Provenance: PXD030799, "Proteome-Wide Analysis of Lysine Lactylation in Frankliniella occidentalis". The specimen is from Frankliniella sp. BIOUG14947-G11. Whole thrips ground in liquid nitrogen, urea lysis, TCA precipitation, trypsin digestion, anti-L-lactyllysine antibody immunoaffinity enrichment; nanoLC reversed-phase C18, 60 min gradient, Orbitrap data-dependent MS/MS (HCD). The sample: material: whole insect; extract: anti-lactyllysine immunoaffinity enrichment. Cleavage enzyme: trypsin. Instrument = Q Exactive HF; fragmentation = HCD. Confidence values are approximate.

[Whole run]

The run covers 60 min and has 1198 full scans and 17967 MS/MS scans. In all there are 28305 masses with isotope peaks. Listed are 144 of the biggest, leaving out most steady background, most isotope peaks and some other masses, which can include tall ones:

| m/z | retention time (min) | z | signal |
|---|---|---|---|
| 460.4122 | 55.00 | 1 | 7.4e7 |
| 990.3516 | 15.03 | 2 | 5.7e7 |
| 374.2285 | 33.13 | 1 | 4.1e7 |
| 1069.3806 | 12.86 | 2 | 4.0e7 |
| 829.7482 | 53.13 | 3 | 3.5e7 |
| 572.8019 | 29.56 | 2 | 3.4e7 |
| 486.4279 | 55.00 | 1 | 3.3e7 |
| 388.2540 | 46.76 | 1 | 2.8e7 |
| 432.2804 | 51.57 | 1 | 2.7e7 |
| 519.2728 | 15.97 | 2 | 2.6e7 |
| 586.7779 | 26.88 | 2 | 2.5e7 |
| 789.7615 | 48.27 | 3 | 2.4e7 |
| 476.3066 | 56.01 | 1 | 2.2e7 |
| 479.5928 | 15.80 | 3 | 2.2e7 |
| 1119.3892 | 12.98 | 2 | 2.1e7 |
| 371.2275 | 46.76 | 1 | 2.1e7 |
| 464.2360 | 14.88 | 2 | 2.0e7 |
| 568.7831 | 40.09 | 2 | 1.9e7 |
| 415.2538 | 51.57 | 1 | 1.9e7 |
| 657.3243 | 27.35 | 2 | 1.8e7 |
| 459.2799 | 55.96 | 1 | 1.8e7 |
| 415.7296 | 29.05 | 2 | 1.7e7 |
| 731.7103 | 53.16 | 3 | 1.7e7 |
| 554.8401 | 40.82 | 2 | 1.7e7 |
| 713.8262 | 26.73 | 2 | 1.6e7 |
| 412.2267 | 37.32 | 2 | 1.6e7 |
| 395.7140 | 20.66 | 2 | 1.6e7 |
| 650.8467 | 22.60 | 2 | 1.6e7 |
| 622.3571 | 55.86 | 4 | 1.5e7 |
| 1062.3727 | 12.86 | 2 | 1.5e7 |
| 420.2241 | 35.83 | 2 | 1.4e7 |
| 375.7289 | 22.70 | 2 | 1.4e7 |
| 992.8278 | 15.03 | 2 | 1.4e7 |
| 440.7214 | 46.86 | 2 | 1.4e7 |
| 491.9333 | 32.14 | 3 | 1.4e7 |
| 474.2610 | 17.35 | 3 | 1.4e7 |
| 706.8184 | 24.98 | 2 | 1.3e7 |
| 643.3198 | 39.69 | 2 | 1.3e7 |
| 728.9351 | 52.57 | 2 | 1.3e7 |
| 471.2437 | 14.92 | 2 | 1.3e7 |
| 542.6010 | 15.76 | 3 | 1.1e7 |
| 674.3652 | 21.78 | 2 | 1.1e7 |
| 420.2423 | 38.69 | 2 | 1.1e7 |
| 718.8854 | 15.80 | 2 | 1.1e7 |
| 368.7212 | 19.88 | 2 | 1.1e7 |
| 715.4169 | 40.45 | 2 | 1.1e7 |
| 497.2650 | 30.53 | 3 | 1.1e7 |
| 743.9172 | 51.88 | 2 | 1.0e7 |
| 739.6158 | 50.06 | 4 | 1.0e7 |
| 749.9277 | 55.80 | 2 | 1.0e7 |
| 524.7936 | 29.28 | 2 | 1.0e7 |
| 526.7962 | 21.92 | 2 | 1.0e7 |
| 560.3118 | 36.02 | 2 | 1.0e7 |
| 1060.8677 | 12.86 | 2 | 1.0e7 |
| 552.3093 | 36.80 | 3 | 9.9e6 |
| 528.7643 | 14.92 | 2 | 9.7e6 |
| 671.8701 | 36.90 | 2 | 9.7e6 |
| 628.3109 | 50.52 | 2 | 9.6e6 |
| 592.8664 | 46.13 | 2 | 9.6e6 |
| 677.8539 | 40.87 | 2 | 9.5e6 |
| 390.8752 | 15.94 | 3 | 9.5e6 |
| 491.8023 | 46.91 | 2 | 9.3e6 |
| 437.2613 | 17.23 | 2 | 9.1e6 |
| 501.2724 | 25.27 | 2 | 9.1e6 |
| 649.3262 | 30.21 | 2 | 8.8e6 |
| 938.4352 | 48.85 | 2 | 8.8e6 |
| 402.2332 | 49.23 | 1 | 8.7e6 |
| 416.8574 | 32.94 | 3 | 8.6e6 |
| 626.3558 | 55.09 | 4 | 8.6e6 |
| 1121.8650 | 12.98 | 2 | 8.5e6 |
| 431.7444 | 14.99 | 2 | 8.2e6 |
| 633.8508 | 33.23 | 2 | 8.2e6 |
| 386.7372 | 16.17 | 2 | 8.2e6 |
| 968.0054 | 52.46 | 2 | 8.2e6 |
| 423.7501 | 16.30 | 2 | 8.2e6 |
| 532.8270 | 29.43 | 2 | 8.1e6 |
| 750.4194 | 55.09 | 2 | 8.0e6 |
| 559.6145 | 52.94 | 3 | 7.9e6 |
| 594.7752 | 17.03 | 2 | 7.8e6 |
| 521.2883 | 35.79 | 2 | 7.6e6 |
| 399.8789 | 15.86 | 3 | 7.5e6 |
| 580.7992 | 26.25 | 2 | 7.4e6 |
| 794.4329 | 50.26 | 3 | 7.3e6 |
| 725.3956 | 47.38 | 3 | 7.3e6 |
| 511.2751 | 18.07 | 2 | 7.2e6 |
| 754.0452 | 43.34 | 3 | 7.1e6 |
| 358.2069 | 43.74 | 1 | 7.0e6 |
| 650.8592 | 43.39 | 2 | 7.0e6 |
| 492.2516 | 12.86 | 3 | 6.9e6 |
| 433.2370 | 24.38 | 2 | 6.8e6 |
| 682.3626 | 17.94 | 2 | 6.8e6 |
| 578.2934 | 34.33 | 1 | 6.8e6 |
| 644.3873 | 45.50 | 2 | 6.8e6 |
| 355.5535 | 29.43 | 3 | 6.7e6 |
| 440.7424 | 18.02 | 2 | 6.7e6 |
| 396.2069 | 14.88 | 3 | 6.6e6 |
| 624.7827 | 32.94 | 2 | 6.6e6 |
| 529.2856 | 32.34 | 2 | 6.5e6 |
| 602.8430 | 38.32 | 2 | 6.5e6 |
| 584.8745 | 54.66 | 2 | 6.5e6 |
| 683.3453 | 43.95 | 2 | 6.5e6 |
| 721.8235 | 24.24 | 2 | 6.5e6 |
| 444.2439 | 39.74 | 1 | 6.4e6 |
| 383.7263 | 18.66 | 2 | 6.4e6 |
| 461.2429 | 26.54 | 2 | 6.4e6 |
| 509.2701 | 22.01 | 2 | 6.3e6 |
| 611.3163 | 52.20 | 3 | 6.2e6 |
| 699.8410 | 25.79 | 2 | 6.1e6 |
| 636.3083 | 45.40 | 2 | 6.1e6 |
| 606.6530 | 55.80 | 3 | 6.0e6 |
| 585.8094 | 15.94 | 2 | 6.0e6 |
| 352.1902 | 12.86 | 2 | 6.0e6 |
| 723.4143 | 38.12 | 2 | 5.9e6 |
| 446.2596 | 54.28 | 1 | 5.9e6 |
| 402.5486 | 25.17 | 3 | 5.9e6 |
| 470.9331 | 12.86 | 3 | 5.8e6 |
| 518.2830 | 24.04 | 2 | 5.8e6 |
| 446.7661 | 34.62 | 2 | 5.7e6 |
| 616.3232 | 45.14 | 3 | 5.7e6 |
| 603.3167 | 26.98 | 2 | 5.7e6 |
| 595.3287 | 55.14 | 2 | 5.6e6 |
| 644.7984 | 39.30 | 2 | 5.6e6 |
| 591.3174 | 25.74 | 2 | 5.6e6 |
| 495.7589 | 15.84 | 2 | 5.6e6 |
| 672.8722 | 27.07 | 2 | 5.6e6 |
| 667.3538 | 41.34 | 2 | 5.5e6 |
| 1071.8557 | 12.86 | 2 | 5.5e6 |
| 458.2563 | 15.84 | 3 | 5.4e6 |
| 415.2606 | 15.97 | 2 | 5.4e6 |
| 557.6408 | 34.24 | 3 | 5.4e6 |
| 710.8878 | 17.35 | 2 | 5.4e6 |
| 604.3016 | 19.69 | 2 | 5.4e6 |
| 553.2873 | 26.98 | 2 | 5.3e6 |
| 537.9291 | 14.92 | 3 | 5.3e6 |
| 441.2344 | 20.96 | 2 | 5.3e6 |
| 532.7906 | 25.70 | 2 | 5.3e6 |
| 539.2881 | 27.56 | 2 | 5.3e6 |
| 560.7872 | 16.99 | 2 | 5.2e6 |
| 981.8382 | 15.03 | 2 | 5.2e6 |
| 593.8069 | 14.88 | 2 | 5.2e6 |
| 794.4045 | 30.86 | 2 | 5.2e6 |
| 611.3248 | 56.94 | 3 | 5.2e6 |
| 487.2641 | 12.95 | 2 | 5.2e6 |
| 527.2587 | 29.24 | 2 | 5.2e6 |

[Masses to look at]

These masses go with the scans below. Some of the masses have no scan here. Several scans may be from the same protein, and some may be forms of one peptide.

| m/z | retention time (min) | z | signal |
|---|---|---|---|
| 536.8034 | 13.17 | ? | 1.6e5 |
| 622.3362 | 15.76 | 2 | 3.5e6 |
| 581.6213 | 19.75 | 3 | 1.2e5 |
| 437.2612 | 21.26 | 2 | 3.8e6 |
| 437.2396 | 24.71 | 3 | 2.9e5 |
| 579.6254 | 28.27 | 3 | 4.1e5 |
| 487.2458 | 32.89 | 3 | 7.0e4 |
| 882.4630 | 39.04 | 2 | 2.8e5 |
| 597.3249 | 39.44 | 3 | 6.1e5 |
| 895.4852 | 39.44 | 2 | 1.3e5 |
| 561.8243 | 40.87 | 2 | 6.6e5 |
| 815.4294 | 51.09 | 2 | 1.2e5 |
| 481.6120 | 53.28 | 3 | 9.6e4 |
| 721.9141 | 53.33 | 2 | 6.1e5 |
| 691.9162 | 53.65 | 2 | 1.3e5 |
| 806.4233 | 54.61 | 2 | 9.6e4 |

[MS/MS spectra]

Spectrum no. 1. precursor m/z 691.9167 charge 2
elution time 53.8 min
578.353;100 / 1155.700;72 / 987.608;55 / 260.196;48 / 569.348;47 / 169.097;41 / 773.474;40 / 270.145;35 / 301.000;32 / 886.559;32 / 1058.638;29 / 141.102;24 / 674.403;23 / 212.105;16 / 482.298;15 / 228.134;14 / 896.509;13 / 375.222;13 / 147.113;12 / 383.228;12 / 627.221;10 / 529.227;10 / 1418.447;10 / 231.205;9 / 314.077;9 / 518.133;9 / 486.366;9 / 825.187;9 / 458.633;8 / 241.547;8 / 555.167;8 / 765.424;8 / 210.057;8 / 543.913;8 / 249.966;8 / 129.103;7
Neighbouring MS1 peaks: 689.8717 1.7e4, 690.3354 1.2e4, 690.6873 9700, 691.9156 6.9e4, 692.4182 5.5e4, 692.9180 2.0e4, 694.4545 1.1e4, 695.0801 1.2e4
Call: AGVPATLVK(+72.02)VDLK (prob. 0.90)
Source protein: Protein yellow-like (LOC113218104, A0A6J1TMQ6, Frankliniella occidentalis)
Peak assignments: 129.103 -> y1-H2O | 141.102 -> int. PA-CO | 147.113 -> y1 | 169.097 -> int. PA | 228.134 -> b3 | 260.196 -> y2 | 270.145 -> int. PAT | 375.222 -> y3 | 383.228 -> int. PATL | 482.298 -> int. PATLV | 569.348 -> y10-H2O(2+) | 578.353 -> y10(2+) | 674.403 -> y5 | 773.474 -> y6 | 886.559 -> y7 | 987.608 -> y8 | 1058.638 -> y9 | 1155.700 -> y10

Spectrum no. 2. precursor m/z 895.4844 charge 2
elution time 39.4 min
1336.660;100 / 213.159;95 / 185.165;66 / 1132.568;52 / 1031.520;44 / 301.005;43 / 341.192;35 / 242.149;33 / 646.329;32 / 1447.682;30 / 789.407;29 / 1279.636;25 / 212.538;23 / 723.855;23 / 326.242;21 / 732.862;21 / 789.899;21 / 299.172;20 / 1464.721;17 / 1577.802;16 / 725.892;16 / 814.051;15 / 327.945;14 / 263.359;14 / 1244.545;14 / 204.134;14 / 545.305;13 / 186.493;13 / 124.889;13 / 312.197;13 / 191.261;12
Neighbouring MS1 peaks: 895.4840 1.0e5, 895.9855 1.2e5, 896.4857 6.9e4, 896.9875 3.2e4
Call: VIIQGFTGK(+72.02)QGTFHGK (prob. 0.85); alternatively something else (prob. 0.15)
Source protein: Succinate--CoA ligase [ADP/GDP-forming] subunit alpha, mitochondrial (LOC113205291, A0A6J1SBL9, Frankliniella occidentalis)
Peak assignments: 185.165 -> a2 | 204.134 -> y2 | 213.159 -> b2 | 242.149 -> int. IQ | 299.172 -> int. IQG | 326.242 -> b3 | 341.192 -> y3 | 646.329 -> y6 | 723.855 -> y13-H2O(2+) | 732.862 -> y13(2+) | 789.407 -> y14(2+) | 1031.520 -> y9 | 1132.568 -> y10 | 1279.636 -> y11 | 1336.660 -> y12 | 1447.682 -> y13-NH3 | 1464.721 -> y13 | 1577.802 -> y14

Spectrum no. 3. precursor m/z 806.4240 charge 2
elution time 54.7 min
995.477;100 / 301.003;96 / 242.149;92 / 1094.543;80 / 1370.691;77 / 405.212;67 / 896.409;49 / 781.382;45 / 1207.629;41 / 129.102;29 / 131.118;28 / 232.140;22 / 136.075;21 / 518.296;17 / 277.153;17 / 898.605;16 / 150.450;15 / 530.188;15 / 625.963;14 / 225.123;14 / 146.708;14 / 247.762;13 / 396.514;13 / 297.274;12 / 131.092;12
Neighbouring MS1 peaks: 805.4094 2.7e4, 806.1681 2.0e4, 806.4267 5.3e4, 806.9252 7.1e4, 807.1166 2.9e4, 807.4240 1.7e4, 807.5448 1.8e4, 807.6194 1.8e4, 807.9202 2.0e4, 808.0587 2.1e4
Call: LQYLVVDYAK(+72.02)DGR (prob. 0.90)
Source protein: Protein yellow-like (LOC113218104, A0A6J1TMQ6, Frankliniella occidentalis)
Peak assignments: 136.075 -> imm(Y) | 225.123 -> b2-NH3 | 232.140 -> y2 | 242.149 -> b2 | 277.153 -> int. YL | 405.212 -> b3 | 518.296 -> b4 | 781.382 -> y6 | 896.409 -> y7 | 995.477 -> y8 | 1094.543 -> y9 | 1207.629 -> y10 | 1370.691 -> y11

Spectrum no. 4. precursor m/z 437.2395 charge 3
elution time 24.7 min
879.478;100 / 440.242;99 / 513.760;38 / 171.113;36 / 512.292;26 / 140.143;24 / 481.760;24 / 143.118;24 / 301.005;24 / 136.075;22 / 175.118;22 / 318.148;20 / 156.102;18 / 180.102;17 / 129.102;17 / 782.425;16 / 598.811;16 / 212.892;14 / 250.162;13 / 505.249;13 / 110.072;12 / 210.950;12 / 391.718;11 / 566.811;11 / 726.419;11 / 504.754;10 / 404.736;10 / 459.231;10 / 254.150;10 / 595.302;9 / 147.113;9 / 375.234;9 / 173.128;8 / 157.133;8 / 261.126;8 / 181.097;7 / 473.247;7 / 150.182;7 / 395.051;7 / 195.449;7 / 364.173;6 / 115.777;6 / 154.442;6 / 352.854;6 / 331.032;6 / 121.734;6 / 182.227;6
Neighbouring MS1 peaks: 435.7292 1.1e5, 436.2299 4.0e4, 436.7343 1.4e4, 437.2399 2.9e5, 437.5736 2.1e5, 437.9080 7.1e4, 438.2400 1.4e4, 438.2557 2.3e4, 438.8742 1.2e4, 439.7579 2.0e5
Call: IGIM(+15.99)PGNVHK(+72.02)R (prob. 0.90)
Source protein: Succinate--CoA ligase [ADP/GDP-forming] subunit alpha, mitochondrial (LOC113205291, A0A6J1SBL9, Frankliniella occidentalis)
Peak assignments: 110.072 -> imm(H) | 143.118 -> a2 | 171.113 -> b2 | 175.118 -> y1 | 261.126 -> int. IM(+15.99) | 318.148 -> int. GIM(+15.99) | 375.234 -> y2 | 391.718 -> y6(2+) | 440.242 -> y7(2+) | 459.231 -> b9-H2O(2+) | 481.760 -> y8-CH4SO(2+) | 505.249 -> y8-NH3(2+) | 512.292 -> y3 | 513.760 -> y8(2+) | 566.811 -> y10-CH4SO(2+) | 598.811 -> y10(2+) | 782.425 -> y6 | 879.478 -> y7

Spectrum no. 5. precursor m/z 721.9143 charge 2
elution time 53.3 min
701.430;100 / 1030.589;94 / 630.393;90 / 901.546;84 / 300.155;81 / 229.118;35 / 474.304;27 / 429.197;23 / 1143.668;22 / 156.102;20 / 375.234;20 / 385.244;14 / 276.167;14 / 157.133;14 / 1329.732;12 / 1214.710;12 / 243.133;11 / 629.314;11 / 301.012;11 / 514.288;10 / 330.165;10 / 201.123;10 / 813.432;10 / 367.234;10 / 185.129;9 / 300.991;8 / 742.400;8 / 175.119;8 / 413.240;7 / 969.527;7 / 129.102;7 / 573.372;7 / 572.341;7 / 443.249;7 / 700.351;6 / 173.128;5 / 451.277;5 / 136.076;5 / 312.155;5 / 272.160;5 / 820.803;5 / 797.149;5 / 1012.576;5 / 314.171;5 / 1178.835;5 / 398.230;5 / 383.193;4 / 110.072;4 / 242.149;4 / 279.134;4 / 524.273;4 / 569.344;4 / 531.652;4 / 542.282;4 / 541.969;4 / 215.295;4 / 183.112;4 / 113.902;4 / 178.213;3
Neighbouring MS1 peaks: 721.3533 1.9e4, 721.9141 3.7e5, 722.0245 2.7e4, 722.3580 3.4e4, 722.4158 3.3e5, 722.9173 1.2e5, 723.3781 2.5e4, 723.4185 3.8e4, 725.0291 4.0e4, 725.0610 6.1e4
Call: IDALEK(+72.02)AGVVVTR (prob. 0.90)
Source protein: Succinate--CoA ligase [ADP/GDP-forming] subunit alpha, mitochondrial (LOC113205291, A0A6J1SBL9, Frankliniella occidentalis)
Peak assignments: 157.133 -> int. AL-CO | 175.119 -> y1 | 185.129 -> int. AL | 201.123 -> a2 | 229.118 -> b2 | 243.133 -> int. LE | 272.160 -> a3 | 276.167 -> y2 | 300.155 -> b3 | 312.155 -> int. EK(+72.02)-H2O | 314.171 -> int. ALE | 330.165 -> int. EK(+72.02) | 375.234 -> y3 | 385.244 -> a4 | 413.240 -> b4 | 429.197 -> int. DALE | 443.249 -> int. LEK(+72.02) | 451.277 -> y8(2+) | 474.304 -> y4 | 514.288 -> a5 | 524.273 -> b5-H2O | 542.282 -> b5 | 572.341 -> y10(2+) | 573.372 -> y5 | 630.393 -> y6 | 701.430 -> y7 | 742.400 -> b6 | 813.432 -> b7 | 901.546 -> y8 | 969.527 -> b9 | 1012.576 -> y9-H2O | 1030.589 -> y9 | 1143.668 -> y10 | 1214.710 -> y11 | 1329.732 -> y12

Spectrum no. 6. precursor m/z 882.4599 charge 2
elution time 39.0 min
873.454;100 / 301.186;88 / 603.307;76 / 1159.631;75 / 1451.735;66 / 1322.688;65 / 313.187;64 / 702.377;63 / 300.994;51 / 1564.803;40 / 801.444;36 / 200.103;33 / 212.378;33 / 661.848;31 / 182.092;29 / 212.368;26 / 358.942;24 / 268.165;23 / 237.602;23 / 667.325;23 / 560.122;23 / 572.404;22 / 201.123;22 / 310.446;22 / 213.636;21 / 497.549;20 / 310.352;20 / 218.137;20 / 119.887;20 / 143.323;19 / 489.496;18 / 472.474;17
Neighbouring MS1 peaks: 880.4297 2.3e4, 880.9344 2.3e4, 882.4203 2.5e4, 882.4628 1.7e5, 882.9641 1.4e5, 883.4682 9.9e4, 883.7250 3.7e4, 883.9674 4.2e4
Call: QAIEYGTK(+72.02)VVGGSTPGK (prob. 0.80); alternatively something else (prob. 0.20)
Source protein: Succinate--CoA ligase [ADP/GDP-forming] subunit alpha, mitochondrial (LOC113205291, A0A6J1SBL9, Frankliniella occidentalis), if the peptide is right
Peak assignments: 182.092 -> b2-H2O | 200.103 -> b2 | 301.186 -> y3 | 313.187 -> b3 | 603.307 -> y7 | 661.848 -> y13(2+) | 702.377 -> y8 | 801.444 -> y9 | 873.454 -> p-H2O(2+) | 1159.631 -> y12 | 1322.688 -> y13 | 1451.735 -> y14 | 1564.803 -> y15

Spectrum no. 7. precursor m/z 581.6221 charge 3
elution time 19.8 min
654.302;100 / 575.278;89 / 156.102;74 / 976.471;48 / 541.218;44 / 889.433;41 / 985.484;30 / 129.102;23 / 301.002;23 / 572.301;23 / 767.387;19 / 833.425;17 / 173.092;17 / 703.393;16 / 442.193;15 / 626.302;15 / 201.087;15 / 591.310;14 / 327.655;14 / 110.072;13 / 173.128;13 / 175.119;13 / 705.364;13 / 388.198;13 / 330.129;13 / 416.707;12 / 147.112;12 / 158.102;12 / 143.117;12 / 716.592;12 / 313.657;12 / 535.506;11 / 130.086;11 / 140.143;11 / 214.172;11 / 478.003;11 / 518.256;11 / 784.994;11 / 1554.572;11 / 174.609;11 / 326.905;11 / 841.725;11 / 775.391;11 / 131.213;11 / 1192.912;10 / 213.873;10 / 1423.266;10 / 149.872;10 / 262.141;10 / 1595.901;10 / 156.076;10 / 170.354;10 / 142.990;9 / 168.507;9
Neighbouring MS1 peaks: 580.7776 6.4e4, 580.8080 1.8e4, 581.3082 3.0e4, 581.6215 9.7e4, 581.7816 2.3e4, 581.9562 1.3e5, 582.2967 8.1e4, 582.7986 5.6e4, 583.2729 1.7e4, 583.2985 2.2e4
Call: M(+15.99)GHAGAIISGGK(+72.02)GGAQDK (prob. 0.90)
Source protein: Succinate--CoA ligase [ADP/GDP-forming] subunit alpha, mitochondrial (LOC113205291, A0A6J1SBL9, Frankliniella occidentalis)
Peak assignments: 110.072 -> imm(H) | 129.102 -> y1-H2O | 130.086 -> y1-NH3 | 147.112 -> y1 | 262.141 -> y2 | 327.655 -> b7(2+) | 388.198 -> y7(2+) | 416.707 -> y8(2+) | 518.256 -> y5 | 541.218 -> b6 | 575.278 -> y6 | 626.302 -> a7 | 654.302 -> b7 | 767.387 -> b8 | 775.391 -> y7 | 889.433 -> y9 | 976.471 -> y10

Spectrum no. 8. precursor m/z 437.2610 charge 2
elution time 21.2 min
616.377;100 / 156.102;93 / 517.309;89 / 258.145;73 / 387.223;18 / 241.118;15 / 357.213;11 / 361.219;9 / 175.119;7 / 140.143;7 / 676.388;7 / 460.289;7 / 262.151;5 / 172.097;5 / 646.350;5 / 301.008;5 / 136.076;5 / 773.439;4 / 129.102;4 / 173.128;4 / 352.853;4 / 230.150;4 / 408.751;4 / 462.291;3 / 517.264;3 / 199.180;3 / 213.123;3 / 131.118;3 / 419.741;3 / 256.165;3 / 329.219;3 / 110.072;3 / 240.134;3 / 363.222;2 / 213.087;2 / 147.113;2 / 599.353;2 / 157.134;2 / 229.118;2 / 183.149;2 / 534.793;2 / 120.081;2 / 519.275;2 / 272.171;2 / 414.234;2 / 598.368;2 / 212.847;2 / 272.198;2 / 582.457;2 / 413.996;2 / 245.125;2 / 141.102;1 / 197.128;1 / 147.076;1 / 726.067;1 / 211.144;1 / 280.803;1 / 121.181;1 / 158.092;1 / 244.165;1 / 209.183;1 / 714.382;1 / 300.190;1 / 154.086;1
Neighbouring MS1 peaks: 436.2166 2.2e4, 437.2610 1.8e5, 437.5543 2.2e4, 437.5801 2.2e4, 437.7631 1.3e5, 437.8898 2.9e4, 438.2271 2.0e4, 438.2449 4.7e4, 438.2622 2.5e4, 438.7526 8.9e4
Call: GK(+72.02)VGVVSR (prob. 0.90)
Source protein: Succinate--CoA ligase [ADP/GDP-forming] subunit alpha, mitochondrial (LOC113205291, A0A6J1SBL9, Frankliniella occidentalis)
Peak assignments: 158.092 -> y1-NH3 | 175.119 -> y1 | 230.150 -> a2 | 240.134 -> b2-H2O | 241.118 -> b2-NH3 | 245.125 -> y2-NH3 | 256.165 -> int. VGV | 258.145 -> b2 | 262.151 -> y2 | 272.198 -> int. K(+72.02)V-CO | 300.190 -> int. K(+72.02)V | 329.219 -> a3 | 357.213 -> b3 | 361.219 -> y3 | 408.751 -> y7(2+) | 414.234 -> b4 | 460.289 -> y4 | 517.309 -> y5 | 598.368 -> y6-H2O | 599.353 -> y6-NH3 | 616.377 -> y6

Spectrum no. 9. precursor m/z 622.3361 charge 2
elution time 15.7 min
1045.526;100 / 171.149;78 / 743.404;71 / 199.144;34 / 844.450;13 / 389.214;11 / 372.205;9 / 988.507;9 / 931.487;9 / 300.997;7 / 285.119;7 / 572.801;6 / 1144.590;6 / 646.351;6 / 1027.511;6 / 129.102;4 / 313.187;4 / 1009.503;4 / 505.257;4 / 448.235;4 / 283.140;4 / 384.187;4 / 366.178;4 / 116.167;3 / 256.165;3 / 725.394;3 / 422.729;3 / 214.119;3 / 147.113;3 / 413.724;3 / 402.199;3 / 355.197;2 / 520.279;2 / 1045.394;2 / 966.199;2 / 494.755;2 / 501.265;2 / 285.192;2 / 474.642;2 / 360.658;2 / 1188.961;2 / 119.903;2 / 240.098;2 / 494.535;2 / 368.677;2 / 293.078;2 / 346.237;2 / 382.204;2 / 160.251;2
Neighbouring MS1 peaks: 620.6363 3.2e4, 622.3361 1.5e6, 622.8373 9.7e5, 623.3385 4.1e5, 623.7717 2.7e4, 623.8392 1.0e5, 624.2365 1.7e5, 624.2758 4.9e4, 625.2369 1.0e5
Call: VVGGSTPGK(+72.02)GGQK (prob. 0.90)
Source protein: Succinate--CoA ligase [ADP/GDP-forming] subunit alpha, mitochondrial (LOC113205291, A0A6J1SBL9, Frankliniella occidentalis)
Peak assignments: 129.102 -> y1-H2O | 147.113 -> y1 | 171.149 -> a2 | 199.144 -> b2 | 214.119 -> int. VGG | 256.165 -> b3 | 285.192 -> a4 | 313.187 -> b4 | 355.197 -> int. PGK(+72.02) | 372.205 -> y7(2+) | 382.204 -> b5-H2O | 389.214 -> y4 | 413.724 -> y8-H2O(2+) | 422.729 -> y8(2+) | 494.755 -> y10(2+) | 501.265 -> b6 | 572.801 -> y12(2+) | 646.351 -> y6 | 743.404 -> y7 | 844.450 -> y8 | 931.487 -> y9 | 988.507 -> y10 | 1027.511 -> y11-H2O | 1045.526 -> y11 | 1144.590 -> y12

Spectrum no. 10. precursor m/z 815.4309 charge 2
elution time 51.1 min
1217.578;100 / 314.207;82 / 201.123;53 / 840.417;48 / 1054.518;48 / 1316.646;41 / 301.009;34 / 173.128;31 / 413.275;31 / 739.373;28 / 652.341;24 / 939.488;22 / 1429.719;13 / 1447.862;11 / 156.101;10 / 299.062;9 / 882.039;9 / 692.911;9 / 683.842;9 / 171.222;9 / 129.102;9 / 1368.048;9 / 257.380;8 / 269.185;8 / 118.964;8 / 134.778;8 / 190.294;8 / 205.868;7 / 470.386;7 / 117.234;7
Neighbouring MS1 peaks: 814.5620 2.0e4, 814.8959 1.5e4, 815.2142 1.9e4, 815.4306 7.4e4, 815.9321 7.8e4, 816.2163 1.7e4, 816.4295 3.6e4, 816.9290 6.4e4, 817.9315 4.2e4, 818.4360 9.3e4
Call: SIIVYDVTSGK(+72.02)GYR (prob. 0.75); alternatively something else (prob. 0.25)
Source protein: Protein yellow-like (LOC113218104, A0A6J1TMQ6, Frankliniella occidentalis), if the peptide is right
Peak assignments: 173.128 -> a2 | 201.123 -> b2 | 314.207 -> b3 | 413.275 -> b4 | 652.341 -> y5 | 739.373 -> y6 | 840.417 -> y7 | 939.488 -> y8 | 1054.518 -> y9 | 1217.578 -> y10 | 1316.646 -> y11 | 1429.719 -> y12

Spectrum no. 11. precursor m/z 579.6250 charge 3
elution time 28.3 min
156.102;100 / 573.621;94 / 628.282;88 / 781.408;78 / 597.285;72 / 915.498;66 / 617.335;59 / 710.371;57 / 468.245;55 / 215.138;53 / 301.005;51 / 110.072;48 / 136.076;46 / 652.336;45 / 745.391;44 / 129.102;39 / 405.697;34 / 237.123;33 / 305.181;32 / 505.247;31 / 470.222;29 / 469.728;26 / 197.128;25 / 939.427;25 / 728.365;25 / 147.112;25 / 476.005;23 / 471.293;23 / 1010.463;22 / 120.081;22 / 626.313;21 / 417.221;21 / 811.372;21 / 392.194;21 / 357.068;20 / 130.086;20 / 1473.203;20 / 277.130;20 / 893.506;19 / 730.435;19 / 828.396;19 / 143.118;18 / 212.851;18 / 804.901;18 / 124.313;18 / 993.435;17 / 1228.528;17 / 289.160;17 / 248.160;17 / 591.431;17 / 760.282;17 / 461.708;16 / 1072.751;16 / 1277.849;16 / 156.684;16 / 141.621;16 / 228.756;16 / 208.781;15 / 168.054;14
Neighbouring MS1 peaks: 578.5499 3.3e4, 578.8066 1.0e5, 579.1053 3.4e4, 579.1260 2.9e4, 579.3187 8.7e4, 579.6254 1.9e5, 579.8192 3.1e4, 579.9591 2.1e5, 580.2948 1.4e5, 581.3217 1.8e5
Call: QGTFHGK(+72.02)QAIEYGTK (prob. 0.90)
Source protein: Succinate--CoA ligase [ADP/GDP-forming] subunit alpha, mitochondrial (LOC113205291, A0A6J1SBL9, Frankliniella occidentalis)
Peak assignments: 110.072 -> imm(H) | 120.081 -> imm(F) | 129.102 -> y1-H2O | 130.086 -> y1-NH3 | 136.076 -> imm(Y) | 147.112 -> y1 | 248.160 -> y2 | 277.130 -> b5-H2O(2+) | 305.181 -> y3 | 405.697 -> b7-H2O(2+) | 468.245 -> y4 | 469.728 -> b8-H2O(2+) | 470.222 -> b8-NH3(2+) | 505.247 -> b9-H2O(2+) | 573.621 -> p-H2O(3+) | 597.285 -> y5 | 626.313 -> b11-H2O(2+) | 628.282 -> b6 | 652.336 -> y11(2+) | 710.371 -> y6 | 781.408 -> y7 | 804.901 -> y14(2+) | 811.372 -> b7-NH3 | 828.396 -> b7 | 939.427 -> b8-NH3 | 1010.463 -> b9-NH3

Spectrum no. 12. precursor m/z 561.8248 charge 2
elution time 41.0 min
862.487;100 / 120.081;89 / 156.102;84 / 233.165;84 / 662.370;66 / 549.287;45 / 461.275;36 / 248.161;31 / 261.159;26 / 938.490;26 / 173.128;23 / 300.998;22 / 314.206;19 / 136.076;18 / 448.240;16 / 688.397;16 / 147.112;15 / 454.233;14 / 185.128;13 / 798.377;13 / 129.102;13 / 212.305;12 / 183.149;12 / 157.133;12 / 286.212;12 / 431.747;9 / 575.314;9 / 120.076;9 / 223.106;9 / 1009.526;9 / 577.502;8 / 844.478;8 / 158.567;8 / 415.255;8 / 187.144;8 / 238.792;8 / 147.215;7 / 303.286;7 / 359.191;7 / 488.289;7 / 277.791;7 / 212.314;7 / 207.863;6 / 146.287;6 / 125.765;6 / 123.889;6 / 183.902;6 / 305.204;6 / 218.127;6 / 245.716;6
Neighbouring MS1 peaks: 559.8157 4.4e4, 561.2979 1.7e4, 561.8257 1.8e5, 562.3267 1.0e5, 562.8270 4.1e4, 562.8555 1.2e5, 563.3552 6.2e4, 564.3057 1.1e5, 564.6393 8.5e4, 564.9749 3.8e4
Call: FLK(+72.02)LTAETK (prob. 0.90)
Source protein: Succinate--CoA ligase [ADP/GDP-forming] subunit alpha, mitochondrial (LOC113205291, A0A6J1SBL9, Frankliniella occidentalis)
Peak assignments: 120.081 -> imm(F) | 129.102 -> y1-H2O | 147.112 -> y1 | 233.165 -> a2 | 248.161 -> y2 | 261.159 -> b2 | 286.212 -> int. LK(+72.02)-CO | 314.206 -> int. LK(+72.02) | 359.191 -> y3-H2O | 415.255 -> int. K(+72.02)LT | 431.747 -> y7(2+) | 448.240 -> y4 | 461.275 -> b3 | 488.289 -> y8(2+) | 549.287 -> y5 | 662.370 -> y6 | 844.478 -> y7-H2O | 862.487 -> y7

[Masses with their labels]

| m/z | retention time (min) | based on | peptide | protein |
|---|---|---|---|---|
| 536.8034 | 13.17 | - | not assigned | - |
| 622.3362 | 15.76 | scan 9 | VVGGSTPGK(+72.02)GGQK | Succinate--CoA ligase [ADP/GDP-forming] subunit alpha, mitochondrial (A0A6J1SBL9) |
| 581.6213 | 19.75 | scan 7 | M(+15.99)GHAGAIISGGK(+72.02)GGAQDK | Succinate--CoA ligase [ADP/GDP-forming] subunit alpha, mitochondrial (A0A6J1SBL9) |
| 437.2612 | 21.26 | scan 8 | GK(+72.02)VGVVSR | Succinate--CoA ligase [ADP/GDP-forming] subunit alpha, mitochondrial (A0A6J1SBL9) |
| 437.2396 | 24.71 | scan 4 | IGIM(+15.99)PGNVHK(+72.02)R | Succinate--CoA ligase [ADP/GDP-forming] subunit alpha, mitochondrial (A0A6J1SBL9) |
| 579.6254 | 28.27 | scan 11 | QGTFHGK(+72.02)QAIEYGTK | Succinate--CoA ligase [ADP/GDP-forming] subunit alpha, mitochondrial (A0A6J1SBL9) |
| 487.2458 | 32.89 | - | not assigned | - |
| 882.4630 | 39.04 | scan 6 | QAIEYGTK(+72.02)VVGGSTPGK (uncertain) | Succinate--CoA ligase [ADP/GDP-forming] subunit alpha, mitochondrial (A0A6J1SBL9), if the peptide is right |
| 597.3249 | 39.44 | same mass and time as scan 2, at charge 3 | VIIQGFTGK(+72.02)QGTFHGK | Succinate--CoA ligase [ADP/GDP-forming] subunit alpha, mitochondrial (A0A6J1SBL9) |
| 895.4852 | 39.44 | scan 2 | VIIQGFTGK(+72.02)QGTFHGK | Succinate--CoA ligase [ADP/GDP-forming] subunit alpha, mitochondrial (A0A6J1SBL9) |
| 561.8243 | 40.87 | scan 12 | FLK(+72.02)LTAETK | Succinate--CoA ligase [ADP/GDP-forming] subunit alpha, mitochondrial (A0A6J1SBL9) |
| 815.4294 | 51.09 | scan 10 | SIIVYDVTSGK(+72.02)GYR (uncertain) | Protein yellow-like (A0A6J1TMQ6), if the peptide is right |
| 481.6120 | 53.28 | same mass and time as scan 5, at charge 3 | IDALEK(+72.02)AGVVVTR | Succinate--CoA ligase [ADP/GDP-forming] subunit alpha, mitochondrial (A0A6J1SBL9) |
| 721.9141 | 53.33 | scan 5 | IDALEK(+72.02)AGVVVTR | Succinate--CoA ligase [ADP/GDP-forming] subunit alpha, mitochondrial (A0A6J1SBL9) |
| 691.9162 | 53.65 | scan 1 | AGVPATLVK(+72.02)VDLK | Protein yellow-like (A0A6J1TMQ6) |
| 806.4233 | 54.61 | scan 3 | LQYLVVDYAK(+72.02)DGR | Protein yellow-like (A0A6J1TMQ6) |

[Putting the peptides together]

- Scans 1 and 3: 2 peptides of Protein yellow-like (LOC113218104, A0A6J1TMQ6, Frankliniella occidentalis). These scans cover residues 114-126 and 213-225 of its 408 residues. Scan 10 may belong here too.
- Scans 2, 4, 5, 7, 8, 9, 11 and 12: 8 peptides of Succinate--CoA ligase [ADP/GDP-forming] subunit alpha, mitochondrial (LOC113205291, A0A6J1SBL9, Frankliniella occidentalis). These scans cover residues 30-75, 164-182 and 278-308 of its 324 residues. Scan 6 may belong here too.